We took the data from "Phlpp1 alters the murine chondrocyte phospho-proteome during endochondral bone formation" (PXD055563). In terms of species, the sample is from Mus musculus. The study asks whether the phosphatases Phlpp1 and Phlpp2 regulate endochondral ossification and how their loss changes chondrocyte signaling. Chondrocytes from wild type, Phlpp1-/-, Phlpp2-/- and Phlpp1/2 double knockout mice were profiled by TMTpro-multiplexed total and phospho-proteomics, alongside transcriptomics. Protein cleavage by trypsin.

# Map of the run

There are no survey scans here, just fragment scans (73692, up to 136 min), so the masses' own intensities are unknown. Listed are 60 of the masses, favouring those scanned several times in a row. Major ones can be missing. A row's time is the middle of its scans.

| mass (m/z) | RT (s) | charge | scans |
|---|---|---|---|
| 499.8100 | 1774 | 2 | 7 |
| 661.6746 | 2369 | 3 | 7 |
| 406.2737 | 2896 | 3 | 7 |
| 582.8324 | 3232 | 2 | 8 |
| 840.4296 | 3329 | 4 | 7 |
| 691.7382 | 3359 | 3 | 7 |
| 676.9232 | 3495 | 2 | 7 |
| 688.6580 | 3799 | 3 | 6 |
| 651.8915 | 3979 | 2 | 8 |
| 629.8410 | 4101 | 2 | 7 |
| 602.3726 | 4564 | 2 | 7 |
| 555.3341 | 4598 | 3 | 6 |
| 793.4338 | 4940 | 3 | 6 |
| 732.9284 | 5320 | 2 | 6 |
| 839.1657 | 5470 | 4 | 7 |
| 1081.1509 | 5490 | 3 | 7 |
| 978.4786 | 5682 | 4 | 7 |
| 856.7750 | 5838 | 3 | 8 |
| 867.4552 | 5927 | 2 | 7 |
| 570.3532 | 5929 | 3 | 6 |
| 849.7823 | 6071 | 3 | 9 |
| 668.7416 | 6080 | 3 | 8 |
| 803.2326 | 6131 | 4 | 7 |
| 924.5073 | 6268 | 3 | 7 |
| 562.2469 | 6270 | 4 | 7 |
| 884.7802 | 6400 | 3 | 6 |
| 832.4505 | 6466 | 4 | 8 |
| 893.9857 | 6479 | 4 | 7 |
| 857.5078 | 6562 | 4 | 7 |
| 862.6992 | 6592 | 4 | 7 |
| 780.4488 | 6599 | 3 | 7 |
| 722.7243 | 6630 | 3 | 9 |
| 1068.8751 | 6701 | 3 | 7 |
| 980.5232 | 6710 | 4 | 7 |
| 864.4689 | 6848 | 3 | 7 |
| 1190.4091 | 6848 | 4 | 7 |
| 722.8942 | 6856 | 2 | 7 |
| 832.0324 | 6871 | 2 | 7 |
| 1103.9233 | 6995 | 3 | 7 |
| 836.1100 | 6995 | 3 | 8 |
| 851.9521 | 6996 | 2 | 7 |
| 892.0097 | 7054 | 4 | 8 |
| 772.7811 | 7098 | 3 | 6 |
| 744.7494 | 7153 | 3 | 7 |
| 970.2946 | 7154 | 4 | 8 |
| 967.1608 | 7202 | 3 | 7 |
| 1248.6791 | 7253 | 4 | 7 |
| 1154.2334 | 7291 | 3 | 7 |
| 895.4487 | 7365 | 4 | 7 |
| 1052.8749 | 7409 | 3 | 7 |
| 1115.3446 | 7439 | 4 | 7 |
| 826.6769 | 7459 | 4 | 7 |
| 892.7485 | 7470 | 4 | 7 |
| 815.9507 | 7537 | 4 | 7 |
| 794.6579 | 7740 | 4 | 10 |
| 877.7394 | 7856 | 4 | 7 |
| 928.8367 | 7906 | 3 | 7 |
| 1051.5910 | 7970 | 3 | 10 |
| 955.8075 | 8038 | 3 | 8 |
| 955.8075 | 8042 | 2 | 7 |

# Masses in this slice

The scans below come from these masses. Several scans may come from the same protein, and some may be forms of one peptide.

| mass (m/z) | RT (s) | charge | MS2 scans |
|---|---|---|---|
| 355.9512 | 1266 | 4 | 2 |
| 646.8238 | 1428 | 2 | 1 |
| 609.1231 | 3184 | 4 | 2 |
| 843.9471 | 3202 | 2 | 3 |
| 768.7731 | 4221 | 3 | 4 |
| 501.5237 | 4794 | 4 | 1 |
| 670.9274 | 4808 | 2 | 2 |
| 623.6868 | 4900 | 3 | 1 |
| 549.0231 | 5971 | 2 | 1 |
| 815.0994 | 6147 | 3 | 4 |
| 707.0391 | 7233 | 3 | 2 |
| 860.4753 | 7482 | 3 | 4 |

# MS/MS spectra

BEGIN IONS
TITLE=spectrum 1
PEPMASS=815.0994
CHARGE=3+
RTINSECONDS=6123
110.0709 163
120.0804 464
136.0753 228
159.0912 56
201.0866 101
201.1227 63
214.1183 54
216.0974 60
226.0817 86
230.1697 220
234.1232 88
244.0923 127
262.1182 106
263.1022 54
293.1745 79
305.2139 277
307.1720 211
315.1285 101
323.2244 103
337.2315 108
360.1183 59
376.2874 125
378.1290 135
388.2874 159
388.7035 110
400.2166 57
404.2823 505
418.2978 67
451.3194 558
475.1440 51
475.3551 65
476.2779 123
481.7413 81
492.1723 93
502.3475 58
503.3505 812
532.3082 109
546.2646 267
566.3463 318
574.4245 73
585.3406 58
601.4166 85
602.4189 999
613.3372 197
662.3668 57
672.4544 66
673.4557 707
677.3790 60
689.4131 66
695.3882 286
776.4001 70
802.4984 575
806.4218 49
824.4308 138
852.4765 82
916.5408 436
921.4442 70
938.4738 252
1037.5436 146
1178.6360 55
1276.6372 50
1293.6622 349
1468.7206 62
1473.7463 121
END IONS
Sequence: [TMTpro]-VVVAENFDDIVNEEDK[TMTpro]
Confidence in the match: firm
Protein: Protein disulfide-isomerase A3 (Pdia3, P27773)
Fragment matches: 602.4189 = b3 | 503.3505 = b2 | 673.4557 = b4 | 802.4984 = b5 | 451.3194 = y1 | 404.2823 = b1 | 120.0804 = immonium F | 916.5408 = b6 | 1293.6622 = b9 | 566.3463 = y2 | 695.3882 = y3 | 305.2139 = whole tag | 938.4738 = y5 | 1037.5436 = y6 | 824.4308 = y4 | 378.1290 = internal-FDD | 244.0923 = internal-EN | 376.2874 = a1 | 262.1182 = internal-NF | 201.0866 = internal-AE | 315.1285 = internal-AEN | 492.1723 = internal-NFDD | 234.1232 = internal-NF-28 | 226.0817 = internal-EN-18 | 574.4245 = a3 | 921.4442 = y13(2+) | 475.3551 = a2 | 677.3790 = y3-18 | 216.0974 = internal-EN-28 | 1178.6360 = b8 | 214.1183 = internal-VN | 263.1022 = internal-FD | 1276.6372 = b9-17 | 806.4218 = y4-18

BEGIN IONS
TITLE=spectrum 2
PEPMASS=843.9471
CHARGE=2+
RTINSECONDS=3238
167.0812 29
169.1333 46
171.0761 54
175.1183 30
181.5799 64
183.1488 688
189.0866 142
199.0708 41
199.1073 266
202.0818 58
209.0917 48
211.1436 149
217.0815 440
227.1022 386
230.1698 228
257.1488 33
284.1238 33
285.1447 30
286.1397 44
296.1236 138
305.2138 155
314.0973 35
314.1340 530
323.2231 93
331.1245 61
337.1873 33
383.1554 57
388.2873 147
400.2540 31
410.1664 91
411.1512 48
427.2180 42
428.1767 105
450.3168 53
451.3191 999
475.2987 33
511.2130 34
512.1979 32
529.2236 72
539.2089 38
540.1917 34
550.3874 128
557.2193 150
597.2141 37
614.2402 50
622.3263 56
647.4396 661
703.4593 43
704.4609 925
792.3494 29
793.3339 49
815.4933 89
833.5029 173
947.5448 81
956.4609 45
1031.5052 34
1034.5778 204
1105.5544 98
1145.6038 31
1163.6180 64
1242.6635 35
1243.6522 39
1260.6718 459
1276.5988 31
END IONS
Sequence: SEPIPESNEGPVK[TMTpro]
Confidence in the match: firm
Protein: Protein disulfide-isomerase A3 (Pdia3, P27773)
Fragment matches: 451.3191 = y1 | 704.4609 = y4 | 183.1488 = internal-PI-28 | 647.4396 = y3 | 314.1340 = b3 | 1260.6718 = y9 | 217.0815 = b2 | 227.1022 = internal-EP | 199.1073 = internal-EP-28 | 1034.5778 = y7 | 833.5029 = y5 | 305.2138 = whole tag | 557.2193 = internal-PESNE | 211.1436 = internal-PI | 189.0866 = a2 | 296.1236 = b3-18 | 550.3874 = y2 | 428.1767 = internal-PESN | 815.4933 = y5-18 | 947.5448 = y6 | 1163.6180 = y8 | 331.1245 = internal-ESN | 202.0818 = internal-SN | 622.3263 = y9-17(2+) | 614.2402 = internal-PESNEG | 209.0917 = internal-EP-18 | 286.1397 = a3 | 427.2180 = b4 | 199.0708 = b2-18 | 1243.6522 = y9-17 | 1242.6635 = y9-18 | 284.1238 = internal-EGP | 1145.6038 = y8-18

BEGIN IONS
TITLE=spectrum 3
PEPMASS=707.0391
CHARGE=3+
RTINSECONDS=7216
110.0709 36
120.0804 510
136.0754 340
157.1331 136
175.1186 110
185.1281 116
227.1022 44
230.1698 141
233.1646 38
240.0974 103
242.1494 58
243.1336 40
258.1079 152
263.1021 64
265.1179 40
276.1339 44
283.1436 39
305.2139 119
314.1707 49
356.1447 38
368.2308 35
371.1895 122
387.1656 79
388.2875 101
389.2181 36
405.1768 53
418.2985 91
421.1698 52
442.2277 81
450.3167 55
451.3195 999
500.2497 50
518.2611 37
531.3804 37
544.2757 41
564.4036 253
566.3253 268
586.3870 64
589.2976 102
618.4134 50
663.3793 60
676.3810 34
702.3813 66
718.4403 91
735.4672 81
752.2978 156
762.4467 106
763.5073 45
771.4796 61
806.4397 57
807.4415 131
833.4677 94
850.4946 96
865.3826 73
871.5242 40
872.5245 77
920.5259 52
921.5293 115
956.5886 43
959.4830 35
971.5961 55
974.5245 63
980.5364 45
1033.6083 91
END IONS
Sequence: ALEQFLQEYFDGNLK[TMTpro]
Confidence in the match: firm
Protein: Protein disulfide-isomerase A3 (Pdia3, P27773)
Fragment matches: 451.3195 = y1 | 120.0804 = immonium F | 136.0754 = immonium Y | 564.4036 = y2 | 258.1079 = internal-EQ | 157.1331 = a2 | 371.1895 = internal-LEQ | 305.2139 = whole tag | 185.1281 = b2 | 240.0974 = internal-EQ-18 | 589.2976 = b5 | 850.4946 = y5 | 833.4677 = y5-17 | 718.4403 = y4-17 | 442.2277 = b4 | 735.4672 = y4 | 387.1656 = internal-EQF-18 | 702.3813 = b6 | 263.1021 = internal-FD | 242.1494 = internal-LQ | 405.1768 = internal-EQF | 421.1698 = internal-QEY | 314.1707 = b3 | 980.5364 = y6-17 | 276.1339 = internal-QF | 243.1336 = internal-LE | 518.2611 = internal-LEQF | 389.2181 = internal-QFL | 959.4830 = b8

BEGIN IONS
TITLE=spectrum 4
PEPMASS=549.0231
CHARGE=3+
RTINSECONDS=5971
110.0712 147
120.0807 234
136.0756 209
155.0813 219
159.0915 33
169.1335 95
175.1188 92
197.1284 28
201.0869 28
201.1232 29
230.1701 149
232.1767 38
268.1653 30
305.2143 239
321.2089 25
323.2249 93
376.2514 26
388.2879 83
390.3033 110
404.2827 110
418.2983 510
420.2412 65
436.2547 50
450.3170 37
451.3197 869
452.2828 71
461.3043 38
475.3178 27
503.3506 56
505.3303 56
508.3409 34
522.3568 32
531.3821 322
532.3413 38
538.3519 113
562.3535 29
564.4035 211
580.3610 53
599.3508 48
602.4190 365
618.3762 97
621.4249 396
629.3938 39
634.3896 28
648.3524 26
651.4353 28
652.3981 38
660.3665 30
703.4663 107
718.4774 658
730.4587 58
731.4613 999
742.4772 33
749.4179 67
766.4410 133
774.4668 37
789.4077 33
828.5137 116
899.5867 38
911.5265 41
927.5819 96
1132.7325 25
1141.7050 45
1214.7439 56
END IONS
Sequence: [TMTpro]-LLAEPVPGIK[TMTpro]
Confidence in the match: firm
Protein: Ubiquitin-conjugating enzyme E2 N (Ube2n, P61089)
Fragment matches: 731.4613 = b4 | 451.3197 = y1 | 718.4774 = y4 | 418.2983 = b1 | 621.4249 = y3 | 602.4190 = b3 | 531.3821 = b2 | 305.2143 = whole tag | 155.0813 = internal-PG | 564.4035 = y2 | 828.5137 = b5 | 390.3033 = a1 | 703.4663 = a4 | 927.5819 = b6 | 169.1335 = internal-PV-28 | 899.5867 = a6 | 268.1653 = internal-PGI | 201.0869 = internal-AE | 197.1284 = internal-PV

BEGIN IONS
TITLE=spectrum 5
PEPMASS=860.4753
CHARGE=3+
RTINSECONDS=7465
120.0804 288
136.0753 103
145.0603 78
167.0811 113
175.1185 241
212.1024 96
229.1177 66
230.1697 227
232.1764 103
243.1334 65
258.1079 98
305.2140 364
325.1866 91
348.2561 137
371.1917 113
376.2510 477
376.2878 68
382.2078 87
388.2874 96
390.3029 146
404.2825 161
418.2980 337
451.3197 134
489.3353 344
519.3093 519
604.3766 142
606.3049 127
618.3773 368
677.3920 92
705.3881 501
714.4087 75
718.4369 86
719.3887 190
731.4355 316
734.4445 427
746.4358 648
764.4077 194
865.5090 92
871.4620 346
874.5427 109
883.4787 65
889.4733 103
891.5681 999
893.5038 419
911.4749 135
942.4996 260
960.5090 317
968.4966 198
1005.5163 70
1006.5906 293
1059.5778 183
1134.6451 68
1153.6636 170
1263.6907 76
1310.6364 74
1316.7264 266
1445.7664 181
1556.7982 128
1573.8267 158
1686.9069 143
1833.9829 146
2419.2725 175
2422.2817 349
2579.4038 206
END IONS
Sequence: [TMTpro]-ALEQFLQEYFDGNLK[TMTpro]R
Confidence in the match: firm
Protein: Protein disulfide-isomerase A3 (Pdia3, P27773)
Fragment matches: 891.5681 = y5 | 746.4358 = b4 | 376.2510 = b1 | 893.5038 = b5 | 618.3773 = b3 | 305.2140 = whole tag | 489.3353 = b2 | 1006.5906 = b6 | 120.0804 = immonium F | 1316.7264 = y8 | 175.1185 = y1 | 2579.4038 = prec | 1445.7664 = y9 | 1153.6636 = y7 | 1573.8267 = b10 | 1833.9829 = y12 | 1686.9069 = y11 | 348.2561 = a1 | 1556.7982 = b10-17 | 371.1917 = internal-LEQ | 874.5427 = y5-17 | 136.0753 = immonium Y | 258.1079 = internal-EQ | 865.5090 = a5 | 718.4369 = a4 | 1263.6907 = b8 | 1134.6451 = b7 | 243.1334 = internal-LE

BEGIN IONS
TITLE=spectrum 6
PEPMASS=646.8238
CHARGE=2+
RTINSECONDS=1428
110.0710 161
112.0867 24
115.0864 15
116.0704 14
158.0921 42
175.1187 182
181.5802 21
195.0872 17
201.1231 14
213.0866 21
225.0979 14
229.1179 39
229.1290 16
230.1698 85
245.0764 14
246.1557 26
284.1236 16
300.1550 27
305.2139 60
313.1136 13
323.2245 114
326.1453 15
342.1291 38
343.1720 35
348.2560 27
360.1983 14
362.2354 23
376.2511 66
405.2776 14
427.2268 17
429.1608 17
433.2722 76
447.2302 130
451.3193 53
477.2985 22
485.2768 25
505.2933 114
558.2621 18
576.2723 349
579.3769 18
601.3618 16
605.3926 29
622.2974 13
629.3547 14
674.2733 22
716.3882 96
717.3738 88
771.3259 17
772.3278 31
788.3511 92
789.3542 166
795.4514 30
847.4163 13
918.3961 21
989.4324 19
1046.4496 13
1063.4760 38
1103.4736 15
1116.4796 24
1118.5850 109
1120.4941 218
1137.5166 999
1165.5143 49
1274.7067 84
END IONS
Sequence: [TMTpro]-AEPDESNAR
Confidence in the match: firm
Protein: Ubiquitin-conjugating enzyme E2 N (Ube2n, P61089)
Fragment matches: 576.2723 = y5 | 175.1187 = y1 | 447.2302 = y4 | 505.2933 = b2 | 788.3511 = y7 | 717.3738 = b4 | 376.2511 = b1 | 305.2139 = whole tag | 158.0921 = y1-17 | 342.1291 = internal-EPD | 343.1720 = y3-17 | 348.2560 = a1 | 246.1557 = y2 | 112.0867 = immonium R-17 | 477.2985 = a2 | 674.2733 = y6-17 | 558.2621 = y5-18 | 771.3259 = y7-17 | 429.1608 = internal-PDES | 229.1290 = y2-17 | 360.1983 = y3

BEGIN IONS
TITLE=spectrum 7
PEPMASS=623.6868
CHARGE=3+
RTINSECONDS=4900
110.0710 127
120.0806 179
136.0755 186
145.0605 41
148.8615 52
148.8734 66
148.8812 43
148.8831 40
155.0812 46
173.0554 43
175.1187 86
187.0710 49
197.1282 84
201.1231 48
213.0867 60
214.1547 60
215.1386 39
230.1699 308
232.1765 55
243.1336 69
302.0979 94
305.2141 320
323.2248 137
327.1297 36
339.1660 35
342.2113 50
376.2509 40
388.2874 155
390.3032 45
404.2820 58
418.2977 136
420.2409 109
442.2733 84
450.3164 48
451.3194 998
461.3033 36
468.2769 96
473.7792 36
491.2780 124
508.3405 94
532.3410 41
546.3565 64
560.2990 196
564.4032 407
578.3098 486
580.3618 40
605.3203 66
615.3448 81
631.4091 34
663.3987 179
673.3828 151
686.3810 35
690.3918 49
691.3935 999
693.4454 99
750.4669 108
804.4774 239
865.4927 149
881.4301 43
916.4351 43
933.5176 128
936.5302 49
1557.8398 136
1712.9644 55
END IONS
Sequence: [TMTpro]-DASLIEAN[Deamidated]GELK[TMTpro]
Confidence in the match: firm
Protein: Transcription factor Dp-1 (Tfdp1, Q08639)
Fragment matches: 691.3935 = b4 | 451.3194 = y1 | 578.3098 = b3 | 564.4032 = y2 | 305.2141 = whole tag | 804.4774 = b5 | 560.2990 = b3-18 | 663.3987 = a4 | 673.3828 = b4-18 | 865.4927 = y5 | 933.5176 = b6 | 491.2780 = b2 | 420.2409 = b1 | 750.4669 = y4 | 693.4454 = y3 | 302.0979 = internal-N[Deamidated]GE | 243.1336 = internal-IE | 936.5302 = y6 | 187.0710 = internal-AN[Deamidated] | 201.1231 = internal-SL | 173.0554 = internal-N[Deamidated]G | 145.0605 = internal-N[Deamidated]G-28 | 215.1386 = internal-IE-28

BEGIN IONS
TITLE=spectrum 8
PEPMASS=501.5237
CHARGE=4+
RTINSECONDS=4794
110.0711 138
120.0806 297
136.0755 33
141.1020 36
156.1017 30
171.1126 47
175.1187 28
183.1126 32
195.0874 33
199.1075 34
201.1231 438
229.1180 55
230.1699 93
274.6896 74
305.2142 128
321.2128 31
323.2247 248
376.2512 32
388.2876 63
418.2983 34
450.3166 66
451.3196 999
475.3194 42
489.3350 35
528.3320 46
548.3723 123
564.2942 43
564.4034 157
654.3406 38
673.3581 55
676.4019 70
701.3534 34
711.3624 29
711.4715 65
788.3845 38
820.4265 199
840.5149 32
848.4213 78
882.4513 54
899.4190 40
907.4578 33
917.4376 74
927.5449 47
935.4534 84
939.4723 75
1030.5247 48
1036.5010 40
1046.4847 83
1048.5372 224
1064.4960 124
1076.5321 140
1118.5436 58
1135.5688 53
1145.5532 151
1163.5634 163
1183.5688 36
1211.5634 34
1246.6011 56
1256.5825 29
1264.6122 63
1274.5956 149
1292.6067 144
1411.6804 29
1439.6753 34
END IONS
Sequence: [TMTpro]-DLFSDGHSEFLK[TMTpro]
Confidence in the match: firm
Protein: Protein disulfide-isomerase A3 (Pdia3, P27773)
Fragment matches: 451.3196 = y1 | 120.0806 = immonium F | 1048.5372 = a7 | 1163.5634 = b8 | 564.4034 = y2 | 1145.5532 = b8-18 | 1274.5956 = b9-18 | 1292.6067 = b9 | 1076.5321 = b7 | 110.0711 = immonium H | 305.2142 = whole tag | 939.4723 = b6 | 711.4715 = y3 | 1264.6122 = a9 | 882.4513 = b5 | 1135.5688 = a8 | 927.5449 = y5 | 1439.6753 = b10 | 195.0874 = internal-GH | 840.5149 = y4 | 1411.6804 = a10

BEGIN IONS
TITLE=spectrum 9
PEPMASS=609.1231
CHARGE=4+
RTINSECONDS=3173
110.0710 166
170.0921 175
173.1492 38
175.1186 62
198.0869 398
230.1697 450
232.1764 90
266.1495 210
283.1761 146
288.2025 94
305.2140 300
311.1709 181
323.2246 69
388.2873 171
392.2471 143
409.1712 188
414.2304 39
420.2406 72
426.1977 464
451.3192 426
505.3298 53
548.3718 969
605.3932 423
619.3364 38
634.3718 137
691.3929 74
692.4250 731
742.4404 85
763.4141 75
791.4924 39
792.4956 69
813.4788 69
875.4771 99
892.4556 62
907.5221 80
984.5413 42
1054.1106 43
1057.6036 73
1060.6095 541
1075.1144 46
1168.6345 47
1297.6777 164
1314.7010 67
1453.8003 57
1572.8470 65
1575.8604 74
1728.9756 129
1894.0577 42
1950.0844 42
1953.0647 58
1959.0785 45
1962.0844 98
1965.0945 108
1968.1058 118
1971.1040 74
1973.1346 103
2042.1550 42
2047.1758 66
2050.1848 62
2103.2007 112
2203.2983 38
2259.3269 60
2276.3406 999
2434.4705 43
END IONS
Sequence: [TMTpro]-SIEEEK[TMTpro]EK[TMTpro]PK[TMTpro]
Confidence in the match: firm
Protein: Androgen-induced gene 1 protein (Aig1, Q9D8B1)
Fragment matches: 548.3718 = y2 | 451.3192 = y1 | 305.2140 = whole tag | 392.2471 = b1 | 634.3718 = b3 | 763.4141 = b4 | 892.4556 = b5 | 1453.8003 = b7 | 505.3298 = b2

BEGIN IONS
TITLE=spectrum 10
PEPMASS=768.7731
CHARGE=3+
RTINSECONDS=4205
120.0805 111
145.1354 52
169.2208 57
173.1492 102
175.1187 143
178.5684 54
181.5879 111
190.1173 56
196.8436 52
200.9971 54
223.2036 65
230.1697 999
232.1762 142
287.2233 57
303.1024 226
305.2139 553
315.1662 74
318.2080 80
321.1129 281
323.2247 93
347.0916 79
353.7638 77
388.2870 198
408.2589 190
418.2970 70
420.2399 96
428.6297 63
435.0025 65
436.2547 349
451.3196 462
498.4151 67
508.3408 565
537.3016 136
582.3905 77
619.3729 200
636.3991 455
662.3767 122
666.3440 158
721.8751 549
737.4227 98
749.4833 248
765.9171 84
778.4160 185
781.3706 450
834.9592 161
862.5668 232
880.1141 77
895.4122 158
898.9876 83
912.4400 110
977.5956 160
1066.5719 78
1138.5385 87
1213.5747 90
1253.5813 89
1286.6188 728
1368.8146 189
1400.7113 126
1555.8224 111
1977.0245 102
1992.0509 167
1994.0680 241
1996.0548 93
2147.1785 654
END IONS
Sequence: [TMTpro]-MTEDNK[TMTpro]DLIQGK[TMTpro]
Confidence in the match: firm
Protein: Protein disulfide-isomerase A3 (Pdia3, P27773)
Fragment matches: 508.3408 = y2 | 305.2139 = whole tag | 721.8751 = b7(2+) | 451.3196 = y1 | 636.3991 = y3 | 781.3706 = b4 | 436.2547 = b1 | 749.4833 = y4 | 862.5668 = y5 | 619.3729 = y3-17 | 408.2589 = a1 | 778.4160 = b8(2+) | 834.9592 = b9(2+) | 977.5956 = y6 | 666.3440 = b3 | 895.4122 = b5 | 537.3016 = b2 | 662.3767 = internal-DNK[TMTpro] | 1555.8224 = b8 | 898.9876 = b10(2+)

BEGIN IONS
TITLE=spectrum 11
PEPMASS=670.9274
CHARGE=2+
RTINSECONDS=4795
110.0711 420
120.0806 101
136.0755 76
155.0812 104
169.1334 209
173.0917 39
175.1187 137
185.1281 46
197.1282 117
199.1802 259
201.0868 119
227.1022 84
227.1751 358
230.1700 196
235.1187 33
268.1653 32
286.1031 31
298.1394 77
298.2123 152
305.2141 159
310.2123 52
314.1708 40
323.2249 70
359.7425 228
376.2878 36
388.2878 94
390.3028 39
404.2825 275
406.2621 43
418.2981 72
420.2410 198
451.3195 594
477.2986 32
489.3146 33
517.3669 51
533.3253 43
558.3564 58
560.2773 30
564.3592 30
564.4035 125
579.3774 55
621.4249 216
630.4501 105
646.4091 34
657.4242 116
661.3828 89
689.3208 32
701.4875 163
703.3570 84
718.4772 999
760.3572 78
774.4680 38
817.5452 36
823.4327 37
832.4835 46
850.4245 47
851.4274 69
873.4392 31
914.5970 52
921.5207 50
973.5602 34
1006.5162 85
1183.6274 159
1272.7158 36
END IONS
Compared with scan 4, this peptide measures about 304.21 Da lighter. The peaks in common include that scan's y1, y2, y3 and y4. Moved by the same mass: scan 4's b2 to 227.1751, b3 to 298.2123.
Sequence: LLAEPVPGIK[TMTpro]
Confidence in the match: firm
Protein: Ubiquitin-conjugating enzyme E2 N (Ube2n, P61089)
Fragment matches: 718.4772 = y4 | 451.3195 = y1 | 227.1751 = b2 | 199.1802 = a2 | 621.4249 = y3 | 305.2141 = whole tag | 298.2123 = b3 | 564.4035 = y2 | 298.1394 = internal-AEP | 914.5970 = y6 | 314.1708 = internal-LAE | 817.5452 = y5 | 268.1653 = internal-PGI

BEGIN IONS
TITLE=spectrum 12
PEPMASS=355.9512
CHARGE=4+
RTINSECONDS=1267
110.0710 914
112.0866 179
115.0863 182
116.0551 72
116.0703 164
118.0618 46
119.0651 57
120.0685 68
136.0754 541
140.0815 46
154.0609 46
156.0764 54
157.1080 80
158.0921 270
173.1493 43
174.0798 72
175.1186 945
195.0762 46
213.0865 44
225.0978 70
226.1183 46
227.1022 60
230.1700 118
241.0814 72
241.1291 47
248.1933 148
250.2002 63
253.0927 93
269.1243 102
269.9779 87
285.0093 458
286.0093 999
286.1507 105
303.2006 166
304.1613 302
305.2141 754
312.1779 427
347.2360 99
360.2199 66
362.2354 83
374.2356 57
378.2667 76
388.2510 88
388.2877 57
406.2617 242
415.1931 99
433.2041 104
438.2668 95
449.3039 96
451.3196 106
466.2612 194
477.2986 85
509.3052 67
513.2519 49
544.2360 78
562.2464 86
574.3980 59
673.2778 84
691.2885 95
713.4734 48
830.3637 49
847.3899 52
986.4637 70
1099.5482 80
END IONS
Sequence: [TMTpro]-LRREEEER
Confidence in the match: firm
Protein: Golgi resident protein GCP60 (Acbd3, Q8BMP6)
Fragment matches: 175.1186 = y1 | 305.2141 = whole tag | 304.1613 = y2 | 158.0921 = y1-17 | 112.0866 = immonium R-17 | 286.1507 = y2-18 | 433.2041 = y3 | 415.1931 = y3-18 | 691.2885 = y5 | 562.2464 = y4 | 673.2778 = y5-18 | 157.1080 = y1-18 | 544.2360 = y4-18 | 986.4637 = y7-17 | 574.3980 = b2 | 847.3899 = y6 | 830.3637 = y6-17 | 713.4734 = b3-17

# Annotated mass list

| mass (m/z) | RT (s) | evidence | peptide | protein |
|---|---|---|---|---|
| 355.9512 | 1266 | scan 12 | [TMTpro]-LRREEEER | Acbd3 |
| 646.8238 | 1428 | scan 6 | [TMTpro]-AEPDESNAR | Ube2n |
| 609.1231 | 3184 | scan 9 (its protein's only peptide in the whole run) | [TMTpro]-SIEEEK[TMTpro]EK[TMTpro]PK[TMTpro] | Aig1 (rests on one peptide) |
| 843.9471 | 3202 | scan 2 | SEPIPESNEGPVK[TMTpro] | Pdia3 |
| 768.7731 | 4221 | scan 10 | [TMTpro]-MTEDNK[TMTpro]DLIQGK[TMTpro] | Pdia3 |
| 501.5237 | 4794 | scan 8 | [TMTpro]-DLFSDGHSEFLK[TMTpro] | Pdia3 |
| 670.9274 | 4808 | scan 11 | LLAEPVPGIK[TMTpro] | Ube2n |
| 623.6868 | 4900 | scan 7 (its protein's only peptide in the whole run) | [TMTpro]-DASLIEAN[Deamidated]GELK[TMTpro] | Tfdp1 (rests on one peptide) |
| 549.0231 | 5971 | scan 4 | [TMTpro]-LLAEPVPGIK[TMTpro] | Ube2n |
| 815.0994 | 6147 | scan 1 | [TMTpro]-VVVAENFDDIVNEEDK[TMTpro] | Pdia3 |
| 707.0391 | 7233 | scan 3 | ALEQFLQEYFDGNLK[TMTpro] | Pdia3 |
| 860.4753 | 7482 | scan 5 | [TMTpro]-ALEQFLQEYFDGNLK[TMTpro]R | Pdia3 |

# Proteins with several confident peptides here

- Scans 1, 2, 3, 5, 8 and 10: 6 peptides of Protein disulfide-isomerase A3 (Pdia3, P27773). These scans cover residues 162-173, 247-258, 348-363 and 367-395 of its 505 residues.
- Scans 4, 6 and 11: 2 peptides of Ubiquitin-conjugating enzyme E2 N (Ube2n, P61089). These scans cover residues 15-33 of its 152 residues.